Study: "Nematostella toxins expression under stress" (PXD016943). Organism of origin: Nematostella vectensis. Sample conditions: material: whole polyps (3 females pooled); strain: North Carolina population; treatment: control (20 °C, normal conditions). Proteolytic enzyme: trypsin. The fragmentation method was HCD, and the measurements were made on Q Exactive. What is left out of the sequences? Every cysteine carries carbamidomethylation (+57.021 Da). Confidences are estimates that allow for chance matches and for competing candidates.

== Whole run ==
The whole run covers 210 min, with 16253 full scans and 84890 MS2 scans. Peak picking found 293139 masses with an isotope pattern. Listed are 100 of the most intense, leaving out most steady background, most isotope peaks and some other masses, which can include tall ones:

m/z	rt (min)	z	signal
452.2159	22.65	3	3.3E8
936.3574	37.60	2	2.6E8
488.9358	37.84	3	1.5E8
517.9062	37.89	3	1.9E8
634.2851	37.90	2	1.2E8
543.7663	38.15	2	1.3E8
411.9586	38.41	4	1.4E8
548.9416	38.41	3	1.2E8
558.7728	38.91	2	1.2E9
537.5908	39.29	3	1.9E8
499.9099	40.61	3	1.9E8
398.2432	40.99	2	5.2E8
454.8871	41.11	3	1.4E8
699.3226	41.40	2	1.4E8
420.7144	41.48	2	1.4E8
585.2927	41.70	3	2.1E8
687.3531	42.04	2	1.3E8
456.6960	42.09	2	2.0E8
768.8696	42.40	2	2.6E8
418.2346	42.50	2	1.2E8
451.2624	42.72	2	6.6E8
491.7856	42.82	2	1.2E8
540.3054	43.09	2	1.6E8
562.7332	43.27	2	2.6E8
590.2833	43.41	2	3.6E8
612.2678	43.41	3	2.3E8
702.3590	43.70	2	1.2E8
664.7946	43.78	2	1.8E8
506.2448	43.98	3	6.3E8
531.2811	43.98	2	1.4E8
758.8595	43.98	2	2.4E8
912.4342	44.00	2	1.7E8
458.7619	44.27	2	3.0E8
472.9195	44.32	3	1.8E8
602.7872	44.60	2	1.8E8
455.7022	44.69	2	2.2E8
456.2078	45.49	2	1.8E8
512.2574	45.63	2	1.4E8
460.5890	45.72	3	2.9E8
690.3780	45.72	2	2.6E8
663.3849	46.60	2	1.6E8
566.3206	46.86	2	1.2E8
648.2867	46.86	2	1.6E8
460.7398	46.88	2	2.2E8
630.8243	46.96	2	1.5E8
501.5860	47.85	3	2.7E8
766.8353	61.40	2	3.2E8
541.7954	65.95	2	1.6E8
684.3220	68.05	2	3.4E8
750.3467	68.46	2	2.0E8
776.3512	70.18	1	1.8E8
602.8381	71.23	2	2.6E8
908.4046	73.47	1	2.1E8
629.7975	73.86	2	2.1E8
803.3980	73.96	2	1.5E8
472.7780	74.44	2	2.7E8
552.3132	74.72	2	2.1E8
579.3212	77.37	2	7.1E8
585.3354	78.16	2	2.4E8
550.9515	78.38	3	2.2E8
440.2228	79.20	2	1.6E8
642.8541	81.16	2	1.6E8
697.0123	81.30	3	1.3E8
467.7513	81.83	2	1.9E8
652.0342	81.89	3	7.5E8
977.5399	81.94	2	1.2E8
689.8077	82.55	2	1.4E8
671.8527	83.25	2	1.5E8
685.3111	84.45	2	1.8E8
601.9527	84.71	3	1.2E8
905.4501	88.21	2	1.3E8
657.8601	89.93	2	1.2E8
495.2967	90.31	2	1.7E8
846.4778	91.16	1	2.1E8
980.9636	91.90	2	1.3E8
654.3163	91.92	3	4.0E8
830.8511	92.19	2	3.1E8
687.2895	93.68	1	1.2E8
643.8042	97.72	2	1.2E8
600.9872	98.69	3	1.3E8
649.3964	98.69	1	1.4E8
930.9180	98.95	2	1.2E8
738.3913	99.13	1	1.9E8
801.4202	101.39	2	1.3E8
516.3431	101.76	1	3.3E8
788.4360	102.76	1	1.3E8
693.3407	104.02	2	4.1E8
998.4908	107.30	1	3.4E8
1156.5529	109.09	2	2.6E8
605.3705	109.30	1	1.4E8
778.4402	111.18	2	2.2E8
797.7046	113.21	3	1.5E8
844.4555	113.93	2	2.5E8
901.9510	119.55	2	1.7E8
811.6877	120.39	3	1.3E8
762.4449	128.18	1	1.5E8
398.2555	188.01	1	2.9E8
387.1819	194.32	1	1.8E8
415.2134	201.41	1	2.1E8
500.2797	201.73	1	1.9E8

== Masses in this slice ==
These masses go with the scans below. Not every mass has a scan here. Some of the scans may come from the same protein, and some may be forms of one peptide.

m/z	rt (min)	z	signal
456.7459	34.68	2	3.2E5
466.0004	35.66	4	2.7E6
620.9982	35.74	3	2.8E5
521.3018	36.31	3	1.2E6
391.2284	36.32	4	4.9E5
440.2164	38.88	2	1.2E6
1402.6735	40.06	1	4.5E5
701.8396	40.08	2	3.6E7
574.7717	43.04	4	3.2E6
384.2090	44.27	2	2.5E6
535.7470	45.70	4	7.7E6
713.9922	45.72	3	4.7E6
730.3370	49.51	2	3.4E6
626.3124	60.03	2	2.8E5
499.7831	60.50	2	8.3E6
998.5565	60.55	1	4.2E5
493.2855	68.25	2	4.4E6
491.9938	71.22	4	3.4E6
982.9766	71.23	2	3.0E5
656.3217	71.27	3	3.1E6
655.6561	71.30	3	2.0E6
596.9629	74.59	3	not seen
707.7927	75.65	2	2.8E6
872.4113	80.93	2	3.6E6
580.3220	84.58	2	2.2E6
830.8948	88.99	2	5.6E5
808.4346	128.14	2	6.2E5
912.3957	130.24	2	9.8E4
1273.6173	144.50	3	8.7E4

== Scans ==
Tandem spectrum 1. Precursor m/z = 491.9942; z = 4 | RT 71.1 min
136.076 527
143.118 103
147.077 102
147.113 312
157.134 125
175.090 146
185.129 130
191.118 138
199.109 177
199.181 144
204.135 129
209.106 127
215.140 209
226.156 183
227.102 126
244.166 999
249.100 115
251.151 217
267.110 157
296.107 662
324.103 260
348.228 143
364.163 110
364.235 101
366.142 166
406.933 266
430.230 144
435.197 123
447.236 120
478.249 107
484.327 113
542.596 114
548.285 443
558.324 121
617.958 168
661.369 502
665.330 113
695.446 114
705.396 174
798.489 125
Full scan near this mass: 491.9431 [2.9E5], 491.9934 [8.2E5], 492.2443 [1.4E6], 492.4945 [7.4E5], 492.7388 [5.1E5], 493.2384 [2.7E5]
Labelled peaks: {"y1 +K": 147.113, "y2 +P": 244.166, "y4 +GE": 430.230, "y5 +K": 558.324, "y6 +F": 705.396, "y8 2+ +SY": 478.249, "y14 3+": 542.596, "y16 3+ +PE": 617.958, "b5": 548.285, "y2-H2O": 226.156, "int. PEH": 364.163, "int. PEHA": 435.197, "imm. Y": 136.076}
Likeliest peptide: LPEHAFADESYFKGEPK
Reliability: firm
Runners-up: none in contention
Source protein: Large ribosomal subunit protein eL6 (NEMVEDRAFT_v1g236919, A7S4S4)

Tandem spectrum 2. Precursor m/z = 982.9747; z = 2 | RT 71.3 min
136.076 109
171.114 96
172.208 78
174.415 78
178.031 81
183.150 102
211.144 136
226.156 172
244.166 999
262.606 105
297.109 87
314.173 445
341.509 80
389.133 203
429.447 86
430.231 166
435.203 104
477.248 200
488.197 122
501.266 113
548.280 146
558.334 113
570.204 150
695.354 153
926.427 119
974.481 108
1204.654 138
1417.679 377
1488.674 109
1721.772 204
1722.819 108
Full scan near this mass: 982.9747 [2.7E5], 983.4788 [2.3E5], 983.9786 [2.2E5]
Same neutral mass as scan 1, at another charge and at about the same time. Recurring here: scan 1's b5, y2, y4 and y5.
Labelled peaks: {"y2 +PK": 244.166, "y4 +GE": 430.231, "y5 +K": 558.334, "y12": 1417.679, "y13 +A": 1488.674, "y16 2+ +PEH": 926.427, "b2 +LP": 211.144, "b4 +EH": 477.248, "b5 +A": 548.280, "b6 +F": 695.354, "b15": 1721.772, "y2-H2O": 226.156, "a2": 183.150, "imm. Y": 136.076}
Likeliest peptide: LPEHAFADESYFKGEPK
Reliability: good
Runners-up: none in contention
Source protein: Large ribosomal subunit protein eL6 (NEMVEDRAFT_v1g236919, A7S4S4)

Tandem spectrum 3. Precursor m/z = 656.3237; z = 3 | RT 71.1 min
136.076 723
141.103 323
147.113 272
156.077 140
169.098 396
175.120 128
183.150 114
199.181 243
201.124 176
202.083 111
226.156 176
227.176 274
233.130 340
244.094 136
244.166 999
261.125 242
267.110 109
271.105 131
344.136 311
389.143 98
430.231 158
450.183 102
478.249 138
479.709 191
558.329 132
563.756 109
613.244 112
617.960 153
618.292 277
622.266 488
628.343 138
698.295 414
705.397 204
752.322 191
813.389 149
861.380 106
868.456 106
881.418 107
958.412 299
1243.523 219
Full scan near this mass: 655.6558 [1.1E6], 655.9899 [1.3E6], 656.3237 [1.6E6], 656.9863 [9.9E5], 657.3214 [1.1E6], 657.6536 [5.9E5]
Labelled peaks: {"y1 +K": 147.113, "y2 +P": 244.166, "y4 +GE": 430.231, "y5 +K": 558.329, "y6 +F": 705.397, "y7 +Y": 868.456, "y8 2+ +S": 478.249, "y14 2+": 813.389, "y16 3+ +PE": 617.960, "b8": 881.418, "y2-H2O": 226.156, "a2": 183.150, "imm. Y": 136.076, "y16 3+ isotope": 618.292}
Likeliest peptide: LPEHAFADESYFKGEPK at M+2
Reliability: firm
Runners-up: none in contention
Source protein: Large ribosomal subunit protein eL6 (NEMVEDRAFT_v1g236919, A7S4S4)

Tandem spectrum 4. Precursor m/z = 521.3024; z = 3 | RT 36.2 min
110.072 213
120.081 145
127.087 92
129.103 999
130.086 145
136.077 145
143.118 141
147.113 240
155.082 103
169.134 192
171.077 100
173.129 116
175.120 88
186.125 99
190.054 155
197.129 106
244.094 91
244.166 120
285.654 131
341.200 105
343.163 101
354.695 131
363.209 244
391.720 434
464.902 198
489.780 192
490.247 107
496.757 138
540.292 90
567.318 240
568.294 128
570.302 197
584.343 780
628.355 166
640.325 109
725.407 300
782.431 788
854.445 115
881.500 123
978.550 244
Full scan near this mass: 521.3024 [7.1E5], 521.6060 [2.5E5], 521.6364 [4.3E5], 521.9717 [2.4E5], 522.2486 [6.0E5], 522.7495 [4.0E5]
Labelled peaks: {"y1 +K": 147.113, "y2 +P": 244.166, "y5 +NNR": 628.355, "y6 +P": 725.407, "y6 2+": 363.209, "y7 +G": 782.431, "y7 2+": 391.720, "y8 +V": 881.500, "y9 +P": 978.550, "y9 2+": 489.780, "b5": 584.343, "b6 2+ +P": 341.200, "y1-H2O": 129.103, "y1-NH3": 130.086, "y6-NH3 2+": 354.695, "b5-NH3": 567.318, "int. GP-CO": 127.087, "int. GP": 155.082, "int. VP-CO": 169.134, "int. VP": 197.129, "int. EN": 244.094, "int. ENV": 343.163}
Likeliest peptide: KIENVPVGPNNRPK
Reliability: firm
Runners-up: none in contention
Source protein: Peptidyl-prolyl cis-trans isomerase (NEMVEDRAFT_v1g165372, A7S1Q9)

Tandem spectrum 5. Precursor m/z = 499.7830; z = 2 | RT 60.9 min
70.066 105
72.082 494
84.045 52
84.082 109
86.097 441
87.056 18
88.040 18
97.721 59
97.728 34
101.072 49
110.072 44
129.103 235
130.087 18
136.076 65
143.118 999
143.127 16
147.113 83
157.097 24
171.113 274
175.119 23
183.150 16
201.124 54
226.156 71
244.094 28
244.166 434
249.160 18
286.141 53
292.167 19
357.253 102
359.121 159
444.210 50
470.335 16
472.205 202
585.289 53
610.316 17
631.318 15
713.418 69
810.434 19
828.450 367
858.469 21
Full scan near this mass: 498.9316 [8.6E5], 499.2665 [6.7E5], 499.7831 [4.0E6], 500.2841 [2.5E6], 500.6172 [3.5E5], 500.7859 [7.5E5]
Labelled peaks: {"y1 +K": 147.113, "y2 +P": 244.166, "y3 +L": 357.253, "y4 +I": 470.335, "y6 +DQ": 713.418, "y7 +D": 828.450, "b2 +AV": 171.113, "b3 +D": 286.141, "y1-H2O": 129.103, "y1-NH3": 130.087, "y2-H2O": 226.156, "y7-H2O": 810.434, "a2": 143.118, "int. DQ": 244.094, "int. DDQ": 359.121, "int. DDQI": 472.205, "imm. P": 70.066, "imm. V": 72.082, "imm. Q-NH3": 84.045, "imm. K-NH3": 84.082, "imm. L/I": 86.097, "imm. D": 88.040, "imm. Q": 101.072}
Likeliest peptide: AVDDQILPK
Reliability: firm
Runners-up: none in contention
Source protein: Large ribosomal subunit protein eL6 (NEMVEDRAFT_v1g236919, A7S4S4)

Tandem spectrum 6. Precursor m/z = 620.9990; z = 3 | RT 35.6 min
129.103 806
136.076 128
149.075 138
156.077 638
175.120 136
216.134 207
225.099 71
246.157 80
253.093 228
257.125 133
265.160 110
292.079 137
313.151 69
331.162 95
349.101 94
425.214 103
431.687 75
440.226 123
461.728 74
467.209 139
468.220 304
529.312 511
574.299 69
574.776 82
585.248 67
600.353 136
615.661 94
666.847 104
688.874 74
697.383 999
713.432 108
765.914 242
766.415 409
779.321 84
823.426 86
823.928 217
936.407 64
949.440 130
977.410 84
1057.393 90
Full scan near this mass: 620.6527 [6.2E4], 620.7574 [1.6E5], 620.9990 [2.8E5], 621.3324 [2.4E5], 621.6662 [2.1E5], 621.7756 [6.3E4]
Labelled peaks: {"y1 +R": 175.120, "y5": 529.312, "y5 2+": 265.160, "y6 +A": 600.353, "y7 +L": 713.432, "y13 2+": 697.383, "y14 2+ +H": 765.914, "y15 2+ +D": 823.426, "b2 +SK": 216.134, "b3 +D": 331.162, "b4 +H": 468.220, "b8 2+": 461.728, "b10 2+ +PE": 574.776, "b12 2+ +LA": 666.847, "y13-NH3 2+": 688.874, "b3-H2O": 313.151, "a4": 440.226, "int. DH-CO": 225.099, "int. DH": 253.093, "y14 2+ isotope": 766.415}
Likeliest peptide: SKDHPSRNPELAPGISR
Reliability: firm
Runners-up: none in contention
Source protein: Large ribosomal subunit protein eL6 (NEMVEDRAFT_v1g236919, A7S4S4)

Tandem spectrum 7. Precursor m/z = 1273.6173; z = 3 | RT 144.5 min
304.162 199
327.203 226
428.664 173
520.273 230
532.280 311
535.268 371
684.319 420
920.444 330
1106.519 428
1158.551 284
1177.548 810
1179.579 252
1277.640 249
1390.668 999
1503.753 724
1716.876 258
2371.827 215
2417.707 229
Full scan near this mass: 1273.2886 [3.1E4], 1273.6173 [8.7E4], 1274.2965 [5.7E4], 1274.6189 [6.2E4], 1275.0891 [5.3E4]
Labelled peaks: {"y2 +ER": 304.162, "y4 +EV": 532.280, "y8": 920.444, "y10 +AD": 1106.519, "y11 +A": 1177.548, "y13 +NV": 1390.668, "y14 +L": 1503.753, "y16 +NV": 1716.876, "b6": 684.319, "b20 2+": 1158.551, "int. LNV": 327.203}
Likeliest peptide: FHLGNDPISCTEFLN(+0.98)DQLNVLNVAADGMTVEVER
Reliability: tentative
Runners-up: FHLGNDPISCTEFLNDQLNVLNVAADGMTVEVER at M+1 [speculative]; FHLGNDPISCTEFLNDQ(+0.98)LNVLNVAADGMTVEVER [speculative]
Deamidation and a 13C precursor both add about 1 Da.
Source protein: Dynactin subunit 1 (NEMVEDRAFT_v1g81224, A7RGS4)

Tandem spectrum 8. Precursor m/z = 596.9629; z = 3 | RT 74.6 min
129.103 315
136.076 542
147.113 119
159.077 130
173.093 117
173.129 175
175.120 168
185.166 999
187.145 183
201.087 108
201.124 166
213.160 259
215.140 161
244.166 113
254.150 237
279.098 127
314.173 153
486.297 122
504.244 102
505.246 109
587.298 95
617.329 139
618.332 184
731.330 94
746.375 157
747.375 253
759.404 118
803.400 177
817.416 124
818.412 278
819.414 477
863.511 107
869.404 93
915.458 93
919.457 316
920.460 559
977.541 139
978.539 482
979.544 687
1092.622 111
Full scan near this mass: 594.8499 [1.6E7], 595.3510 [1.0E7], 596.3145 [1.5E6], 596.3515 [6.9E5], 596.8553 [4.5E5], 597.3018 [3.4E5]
Labelled peaks: {"y1 +K": 147.113, "y4 +PLE": 486.297, "y6 +ME": 746.375, "y7 +G": 803.400, "y1-H2O": 129.103, "b8-H2O": 869.404}
Likeliest peptide: KADQLDDTVGMEPLEK
Reliability: fair
Runners-up: none in contention
Source protein: Dynactin subunit 1 (NEMVEDRAFT_v1g81224, A7RGS4), if the peptide is right

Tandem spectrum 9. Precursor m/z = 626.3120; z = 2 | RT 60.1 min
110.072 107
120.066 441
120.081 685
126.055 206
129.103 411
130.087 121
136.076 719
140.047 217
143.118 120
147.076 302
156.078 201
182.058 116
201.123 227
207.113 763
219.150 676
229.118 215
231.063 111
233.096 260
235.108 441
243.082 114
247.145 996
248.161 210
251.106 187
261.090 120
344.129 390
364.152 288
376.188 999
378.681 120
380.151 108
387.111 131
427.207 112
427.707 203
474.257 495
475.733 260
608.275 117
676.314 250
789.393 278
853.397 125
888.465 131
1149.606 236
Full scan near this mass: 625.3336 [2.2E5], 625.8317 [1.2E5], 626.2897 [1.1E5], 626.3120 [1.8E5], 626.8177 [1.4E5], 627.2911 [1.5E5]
Labelled peaks: {"y2 +TK": 248.161, "y4 +PE": 474.257, "y6 +SD": 676.314, "y7 +L": 789.393, "y8 +V": 888.465, "b2 +AY": 235.108, "b3 +E": 364.152, "y1-H2O": 129.103, "y1-NH3": 130.087, "a2": 207.113, "imm. Y": 136.076}
Likeliest peptide: AYEVLSDPETK
Reliability: firm
Runners-up: none in contention
Source protein: DnaJ homolog subfamily C member 11 (NEMVEDRAFT_v1g193264, A7ST81)

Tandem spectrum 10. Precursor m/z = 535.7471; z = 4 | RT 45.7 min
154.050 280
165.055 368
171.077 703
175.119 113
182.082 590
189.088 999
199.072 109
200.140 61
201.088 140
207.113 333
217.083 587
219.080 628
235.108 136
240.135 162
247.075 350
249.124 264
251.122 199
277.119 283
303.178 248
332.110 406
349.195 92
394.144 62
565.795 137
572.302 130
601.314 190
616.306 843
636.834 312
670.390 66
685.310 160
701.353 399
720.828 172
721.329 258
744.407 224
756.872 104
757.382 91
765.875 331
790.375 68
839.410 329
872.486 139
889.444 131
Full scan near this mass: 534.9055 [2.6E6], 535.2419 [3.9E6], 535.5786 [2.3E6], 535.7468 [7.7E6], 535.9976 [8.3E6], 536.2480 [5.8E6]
Labelled peaks: {"y1 +R": 175.119, "y2 +Q": 303.178, "y5 +PSE": 616.306, "y6 +K": 744.407, "y9 2+ +EEK": 565.795, "y10 2+ +A": 601.314, "y11 2+ +A": 636.834, "y12 2+ +E": 701.353, "y13 2+ +E": 765.875, "y14 2+ +F": 839.410, "b2 +SE": 217.083, "b3 +D": 332.110, "y4-H2O 2+": 251.122, "y13-H2O 2+": 756.872, "b2-H2O": 199.072, "a2": 189.088, "int. EA": 201.088, "int. DM-CO": 219.080, "int. DM": 247.075, "int. FE-CO": 249.124, "int. FE": 277.119, "int. DMF": 394.144}
Likeliest peptide: SEDMFEEAAEEKKPSEQR
Reliability: firm
Runners-up: none in contention
Source protein: Large ribosomal subunit protein eL6 (NEMVEDRAFT_v1g236919, A7S4S4)

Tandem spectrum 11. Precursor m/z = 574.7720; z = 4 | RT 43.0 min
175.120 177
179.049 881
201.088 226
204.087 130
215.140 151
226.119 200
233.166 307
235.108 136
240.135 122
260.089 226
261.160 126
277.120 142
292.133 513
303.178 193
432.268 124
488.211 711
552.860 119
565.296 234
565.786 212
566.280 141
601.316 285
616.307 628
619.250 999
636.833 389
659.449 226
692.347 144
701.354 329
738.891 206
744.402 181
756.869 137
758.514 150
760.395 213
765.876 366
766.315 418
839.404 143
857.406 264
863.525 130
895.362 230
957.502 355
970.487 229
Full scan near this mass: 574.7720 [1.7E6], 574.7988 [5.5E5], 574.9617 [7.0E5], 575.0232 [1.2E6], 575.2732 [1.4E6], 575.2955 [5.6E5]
Compared with scan 10, this peptide measures about 156.10 Da heavier. The peaks in common include scan 10's y2, y5, y6, y10 2+, y11 2+, y12 2+, y13 2+ and y14 2+. Shifted by that mass: scan 10's b3 to 488.211 (b4 here).
Labelled peaks: {"y1 +R": 175.120, "y2 +Q": 303.178, "y5 +PSE": 616.307, "y6 +K": 744.402, "y10 2+": 601.316, "y11 2+ +A": 636.833, "y12 2+ +E": 701.354, "y13 2+ +E": 765.876, "y14 2+ +F": 839.404, "b4": 488.211, "b5 +M": 619.250, "b6 +F": 766.315, "b7 +E": 895.362, "y12-H2O 2+": 692.347, "y13-H2O 2+": 756.869, "int. EA": 201.088, "int. FE": 277.120}
Likeliest peptide: RSEDMFEEAAEEKKPSEQR
Reliability: firm
Runners-up: none in contention
Source protein: Large ribosomal subunit protein eL6 (NEMVEDRAFT_v1g236919, A7S4S4)

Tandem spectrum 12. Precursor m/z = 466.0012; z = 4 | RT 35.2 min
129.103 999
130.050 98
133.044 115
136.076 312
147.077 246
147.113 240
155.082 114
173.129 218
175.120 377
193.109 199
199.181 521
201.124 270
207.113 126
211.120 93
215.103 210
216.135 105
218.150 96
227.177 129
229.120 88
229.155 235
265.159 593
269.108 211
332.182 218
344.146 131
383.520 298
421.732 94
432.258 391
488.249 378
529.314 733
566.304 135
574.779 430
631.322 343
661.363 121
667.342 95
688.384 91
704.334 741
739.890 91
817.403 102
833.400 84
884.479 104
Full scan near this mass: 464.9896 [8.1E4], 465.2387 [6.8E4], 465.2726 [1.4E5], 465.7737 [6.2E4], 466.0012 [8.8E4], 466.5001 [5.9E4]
Same neutral mass as scan 6, at another charge and at about the same time. Recurring here: scan 6's b2, b10 2+, y1, y5 and y5 2+.
Labelled peaks: {"y1 +R": 175.120, "y4 +GIS": 432.258, "y5 +P": 529.314, "y5 2+": 265.159, "b2 +SK": 216.135, "b10 2+": 574.779, "b10 3+": 383.520, "b11 2+ +L": 631.322, "y13-H2O 2+": 688.384}
Likeliest peptide: SKDHPSRNPELAPGISR
Reliability: good
Runners-up: none in contention
Source protein: Large ribosomal subunit protein eL6 (NEMVEDRAFT_v1g236919, A7S4S4)

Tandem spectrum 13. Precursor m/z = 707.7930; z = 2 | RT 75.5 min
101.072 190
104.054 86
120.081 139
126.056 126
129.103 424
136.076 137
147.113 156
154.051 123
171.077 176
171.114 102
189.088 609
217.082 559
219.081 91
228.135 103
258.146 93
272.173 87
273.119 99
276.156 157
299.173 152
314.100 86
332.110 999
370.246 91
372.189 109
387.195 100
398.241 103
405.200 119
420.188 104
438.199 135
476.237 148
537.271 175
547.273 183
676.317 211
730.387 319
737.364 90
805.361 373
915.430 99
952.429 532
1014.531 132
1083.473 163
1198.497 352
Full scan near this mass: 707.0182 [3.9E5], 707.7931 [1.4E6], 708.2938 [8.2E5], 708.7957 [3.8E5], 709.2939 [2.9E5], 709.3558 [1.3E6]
Labelled peaks: {"y1 +K": 147.113, "y2 +E": 276.156, "y3 +E": 405.200, "y4 +A": 476.237, "y5 +A": 547.273, "y6 +E": 676.317, "y7 +E": 805.361, "y8 +F": 952.429, "y9 +M": 1083.473, "y10 +D": 1198.497, "b2 +SE": 217.082, "b3 +D": 332.110, "y1-H2O": 129.103, "y2-H2O": 258.146, "b3-H2O": 314.100, "a2": 189.088, "imm. M": 104.054, "imm. F": 120.081}
Likeliest peptide: SEDMFEEAAEEK
Reliability: firm
Runners-up: none in contention
Source protein: Large ribosomal subunit protein eL6 (NEMVEDRAFT_v1g236919, A7S4S4)

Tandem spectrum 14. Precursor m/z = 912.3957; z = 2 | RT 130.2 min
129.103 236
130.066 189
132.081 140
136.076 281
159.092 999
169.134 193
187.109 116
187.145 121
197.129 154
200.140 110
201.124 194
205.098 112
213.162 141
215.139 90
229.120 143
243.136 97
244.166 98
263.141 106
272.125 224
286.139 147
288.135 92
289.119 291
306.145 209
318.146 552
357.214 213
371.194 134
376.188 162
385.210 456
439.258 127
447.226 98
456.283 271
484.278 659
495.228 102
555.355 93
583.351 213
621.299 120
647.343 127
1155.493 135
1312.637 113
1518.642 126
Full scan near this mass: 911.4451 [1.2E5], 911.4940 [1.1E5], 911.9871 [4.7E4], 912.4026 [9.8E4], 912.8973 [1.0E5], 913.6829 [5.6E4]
Labelled peaks: no ion series assigned
Likeliest peptide: none found

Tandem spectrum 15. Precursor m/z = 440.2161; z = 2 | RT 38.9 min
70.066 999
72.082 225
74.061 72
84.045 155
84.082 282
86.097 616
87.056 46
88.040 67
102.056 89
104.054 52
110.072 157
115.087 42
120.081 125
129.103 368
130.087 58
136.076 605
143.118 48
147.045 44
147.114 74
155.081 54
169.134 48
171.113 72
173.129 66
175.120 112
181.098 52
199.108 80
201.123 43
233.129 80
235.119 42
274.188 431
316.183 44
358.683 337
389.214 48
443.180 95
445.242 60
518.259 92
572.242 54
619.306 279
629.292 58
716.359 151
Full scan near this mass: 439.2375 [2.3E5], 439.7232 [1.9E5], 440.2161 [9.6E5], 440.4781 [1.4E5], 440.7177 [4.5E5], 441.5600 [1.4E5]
Labelled peaks: {"y1 +R": 175.120, "y2 +V": 274.188, "y3 +D": 389.214, "y4 +E": 518.259, "y5 +T": 619.306, "y6 +P": 716.359, "y6 2+": 358.683, "a2": 233.129, "int. PT-CO": 171.113, "int. PT-H2O": 181.098, "int. PT": 199.108, "int. PTED": 443.180, "imm. P": 70.066, "imm. V": 72.082, "imm. T": 74.061, "imm. E-H2O": 84.045, "imm. D": 88.040, "imm. E": 102.056, "imm. Y": 136.076}
Likeliest peptide: YPTEDVR
Reliability: firm
Runners-up: none in contention
Source protein: Large ribosomal subunit protein eL6 (NEMVEDRAFT_v1g236919, A7S4S4)

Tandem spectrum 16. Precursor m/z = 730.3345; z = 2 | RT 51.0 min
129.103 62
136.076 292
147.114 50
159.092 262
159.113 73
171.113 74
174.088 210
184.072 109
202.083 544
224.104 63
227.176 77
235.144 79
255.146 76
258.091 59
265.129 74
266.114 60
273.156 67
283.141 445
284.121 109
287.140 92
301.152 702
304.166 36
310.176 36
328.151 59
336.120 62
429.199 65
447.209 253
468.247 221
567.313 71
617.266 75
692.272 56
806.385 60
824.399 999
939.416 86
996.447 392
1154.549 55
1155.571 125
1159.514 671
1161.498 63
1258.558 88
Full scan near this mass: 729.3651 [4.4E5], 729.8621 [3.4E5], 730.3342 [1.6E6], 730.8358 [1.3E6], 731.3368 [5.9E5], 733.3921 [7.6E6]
Labelled peaks: {"y1 +K": 147.114, "y2 +Y": 310.176, "y4 +GT": 468.247, "y5 +V": 567.313, "y7 +PC": 824.399, "y9 +GD": 996.447, "y10 +Y": 1159.514, "b2 +NS": 202.083, "b3 +V": 301.152, "y1-H2O": 129.103, "y7-H2O": 806.385, "b2-H2O": 184.072, "b3-H2O": 283.141, "b3-NH3": 284.121, "a2": 174.088, "a3": 273.156, "int. PC": 258.091, "int. YGD": 336.120, "imm. Y": 136.076}
Likeliest peptide: NSVYGDPCVGTYK
Reliability: firm
Runners-up: none in contention
Source protein: SUEL-type lectin domain-containing protein (NEMVEDRAFT_v1g174671, A7SV21)

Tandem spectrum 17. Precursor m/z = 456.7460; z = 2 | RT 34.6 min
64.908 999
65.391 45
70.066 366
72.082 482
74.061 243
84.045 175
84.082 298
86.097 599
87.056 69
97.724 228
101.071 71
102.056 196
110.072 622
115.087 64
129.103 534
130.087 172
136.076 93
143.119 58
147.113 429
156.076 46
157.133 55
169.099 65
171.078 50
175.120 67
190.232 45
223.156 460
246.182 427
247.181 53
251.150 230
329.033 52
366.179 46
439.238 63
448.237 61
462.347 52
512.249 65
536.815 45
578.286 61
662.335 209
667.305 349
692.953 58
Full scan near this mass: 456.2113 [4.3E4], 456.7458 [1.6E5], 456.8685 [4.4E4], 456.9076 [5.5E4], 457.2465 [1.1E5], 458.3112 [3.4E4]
Labelled peaks: {"y1 +K": 147.113, "y2 +V": 246.182, "y4 +SD": 448.237, "y6 +DV": 662.335, "b2 +HI": 251.150, "b3 +D": 366.179, "b6 +VSD": 667.305, "y1-H2O": 129.103, "y1-NH3": 130.087, "a2": 223.156, "imm. V": 72.082, "imm. K-NH3": 84.082, "imm. L/I": 86.097, "imm. H": 110.072}
Likeliest peptide: HIDVSDVK
Reliability: firm
Runners-up: none in contention
Source protein: Large ribosomal subunit protein eL6 (NEMVEDRAFT_v1g236919, A7S4S4)

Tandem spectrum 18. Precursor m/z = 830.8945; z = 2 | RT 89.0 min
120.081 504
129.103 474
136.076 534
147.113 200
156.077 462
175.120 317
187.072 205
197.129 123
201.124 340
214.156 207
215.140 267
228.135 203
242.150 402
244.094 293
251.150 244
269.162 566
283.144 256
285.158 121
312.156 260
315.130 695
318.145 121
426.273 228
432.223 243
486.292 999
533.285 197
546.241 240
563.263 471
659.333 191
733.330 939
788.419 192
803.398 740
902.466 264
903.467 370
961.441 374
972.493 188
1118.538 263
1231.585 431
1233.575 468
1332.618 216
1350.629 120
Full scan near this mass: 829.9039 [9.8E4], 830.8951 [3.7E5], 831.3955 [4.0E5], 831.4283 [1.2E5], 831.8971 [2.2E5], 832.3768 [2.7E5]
Labelled peaks: {"y1 +K": 147.113, "y4 +PLE": 486.292, "y7 +GME": 803.398, "y8 +V": 902.466, "y10 +DT": 1118.538, "y11 +D": 1233.575, "b2 +AD": 187.072, "b3 +Q": 315.130, "y1-H2O": 129.103}
Likeliest peptide: ADQLDDTVGMEPLEK
Reliability: firm
Runners-up: none in contention
Source protein: Dynactin subunit 1 (NEMVEDRAFT_v1g81224, A7RGS4)

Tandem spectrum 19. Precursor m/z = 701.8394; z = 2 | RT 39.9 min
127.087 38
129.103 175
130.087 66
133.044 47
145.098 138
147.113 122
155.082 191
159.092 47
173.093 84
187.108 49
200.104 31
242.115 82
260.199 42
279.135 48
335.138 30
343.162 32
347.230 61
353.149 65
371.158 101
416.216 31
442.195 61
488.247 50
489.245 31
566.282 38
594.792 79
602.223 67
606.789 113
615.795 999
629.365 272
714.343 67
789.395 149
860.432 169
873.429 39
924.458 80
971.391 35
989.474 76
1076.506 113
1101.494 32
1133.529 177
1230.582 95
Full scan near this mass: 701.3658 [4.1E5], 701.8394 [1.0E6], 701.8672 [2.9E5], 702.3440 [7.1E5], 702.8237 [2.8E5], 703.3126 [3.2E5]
Labelled peaks: {"y1 +K": 147.113, "y2 +I": 260.199, "y3 +S": 347.230, "y6 +PNA": 629.365, "y7 +C": 789.395, "y8 +A": 860.432, "y9 +E": 989.474, "y10 +S": 1076.506, "y11 +G": 1133.529, "y12 +P": 1230.582, "y12 2+": 615.795, "b2 +TA": 173.093, "y1-H2O": 129.103, "y1-NH3": 130.087, "y12-H2O 2+": 606.789, "b2-H2O": 155.082, "a2": 145.098, "int. PGS": 242.115, "int. PGSE": 371.158, "int. PGSEA": 442.195, "int. PGSEAC": 602.223, "imm. C(cam)": 133.044}
Likeliest peptide: TAPGSEACPNASIK
Reliability: firm
Runners-up: none in contention
Source protein: SUEL-type lectin domain-containing protein (NEMVEDRAFT_v1g174671, A7SV21)

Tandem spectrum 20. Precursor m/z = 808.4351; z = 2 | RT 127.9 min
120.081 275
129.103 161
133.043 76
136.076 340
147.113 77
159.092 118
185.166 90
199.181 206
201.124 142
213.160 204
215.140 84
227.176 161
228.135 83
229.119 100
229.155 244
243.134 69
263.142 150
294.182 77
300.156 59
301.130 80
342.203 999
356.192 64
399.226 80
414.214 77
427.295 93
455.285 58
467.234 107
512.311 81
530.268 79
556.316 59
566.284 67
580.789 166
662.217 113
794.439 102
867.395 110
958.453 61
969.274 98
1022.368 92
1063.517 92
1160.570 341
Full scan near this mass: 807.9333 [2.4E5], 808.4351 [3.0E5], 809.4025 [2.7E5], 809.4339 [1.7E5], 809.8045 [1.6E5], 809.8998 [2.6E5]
Labelled peaks: {"y1 +K": 147.113, "y2 +F": 294.182, "y9": 1063.517, "y10 +P": 1160.570, "y10 2+": 580.789, "b2 +LI": 227.176, "b3 +D": 342.203, "b4 +L": 455.285, "y1-H2O": 129.103, "a2": 199.181, "a4": 427.295, "int. ID-CO": 201.124, "int. ID": 229.119, "imm. F": 120.081}
Likeliest peptide: LIDLPPTPDIMDFK at M+1
Reliability: good
Runners-up: none in contention
Source protein: Dynactin subunit 1 (NEMVEDRAFT_v1g81224, A7RGS4)

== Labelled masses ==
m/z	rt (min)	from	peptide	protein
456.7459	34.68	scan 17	HIDVSDVK	Large ribosomal subunit protein eL6 (A7S4S4)
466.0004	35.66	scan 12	SKDHPSRNPELAPGISR	Large ribosomal subunit protein eL6 (A7S4S4)
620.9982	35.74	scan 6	SKDHPSRNPELAPGISR	Large ribosomal subunit protein eL6 (A7S4S4)
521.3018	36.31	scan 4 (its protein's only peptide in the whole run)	KIENVPVGPNNRPK	Peptidyl-prolyl cis-trans isomerase (A7S1Q9) (rests on one peptide)
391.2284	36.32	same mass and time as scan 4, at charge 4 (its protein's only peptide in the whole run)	KIENVPVGPNNRPK	Peptidyl-prolyl cis-trans isomerase (A7S1Q9) (rests on one peptide)
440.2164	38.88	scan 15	YPTEDVR	Large ribosomal subunit protein eL6 (A7S4S4)
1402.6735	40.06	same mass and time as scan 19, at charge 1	TAPGSEACPNASIK	SUEL-type lectin domain-containing protein (A7SV21)
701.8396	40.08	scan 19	TAPGSEACPNASIK	SUEL-type lectin domain-containing protein (A7SV21)
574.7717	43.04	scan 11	RSEDMFEEAAEEKKPSEQR	Large ribosomal subunit protein eL6 (A7S4S4)
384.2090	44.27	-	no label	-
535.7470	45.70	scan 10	SEDMFEEAAEEKKPSEQR	Large ribosomal subunit protein eL6 (A7S4S4)
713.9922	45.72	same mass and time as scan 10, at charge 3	SEDMFEEAAEEKKPSEQR	Large ribosomal subunit protein eL6 (A7S4S4)
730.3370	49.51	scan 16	NSVYGDPCVGTYK	SUEL-type lectin domain-containing protein (A7SV21)
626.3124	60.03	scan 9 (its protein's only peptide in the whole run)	AYEVLSDPETK	DnaJ homolog subfamily C member 11 (A7ST81) (rests on one peptide)
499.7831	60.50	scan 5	AVDDQILPK	Large ribosomal subunit protein eL6 (A7S4S4)
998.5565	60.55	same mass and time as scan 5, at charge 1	AVDDQILPK	Large ribosomal subunit protein eL6 (A7S4S4)
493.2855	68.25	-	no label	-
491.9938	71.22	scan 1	LPEHAFADESYFKGEPK	Large ribosomal subunit protein eL6 (A7S4S4)
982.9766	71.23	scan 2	LPEHAFADESYFKGEPK	Large ribosomal subunit protein eL6 (A7S4S4)
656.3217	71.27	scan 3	LPEHAFADESYFKGEPK at M+2	Large ribosomal subunit protein eL6 (A7S4S4)
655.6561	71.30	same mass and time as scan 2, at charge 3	LPEHAFADESYFKGEPK	Large ribosomal subunit protein eL6 (A7S4S4)
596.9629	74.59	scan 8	KADQLDDTVGMEPLEK (uncertain)	Dynactin subunit 1 (A7RGS4), if the peptide is right
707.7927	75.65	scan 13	SEDMFEEAAEEK	Large ribosomal subunit protein eL6 (A7S4S4)
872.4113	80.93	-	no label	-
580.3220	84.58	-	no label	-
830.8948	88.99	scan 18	ADQLDDTVGMEPLEK	Dynactin subunit 1 (A7RGS4)
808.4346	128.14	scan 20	LIDLPPTPDIMDFK at M+1	Dynactin subunit 1 (A7RGS4)
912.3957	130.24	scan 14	no label	-
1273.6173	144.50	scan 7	FHLGNDPISCTEFLN(+0.98)DQLNVLNVAADGMTVEVER (uncertain)	Dynactin subunit 1 (A7RGS4)

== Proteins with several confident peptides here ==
- Scans 1, 2, 3, 5, 6, 10, 11, 12, 13, 15 and 17: 8 peptides of Large ribosomal subunit protein eL6 (NEMVEDRAFT_v1g236919, A7S4S4). These scans cover residues 5-21, 76-82, 156-180, 184-202 and 208-216 of its 244 residues.
- Scans 7, 18 and 20: 3 peptides of Dynactin subunit 1 (NEMVEDRAFT_v1g81224, A7RGS4). These scans cover residues 468-481, 633-647 and 658-691 of its 1107 residues. Scan 8 may belong here too.
- Scans 16 and 19: 2 peptides of SUEL-type lectin domain-containing protein (NEMVEDRAFT_v1g174671, A7SV21). These scans cover residues 66-78 and 123-136 of its 184 residues.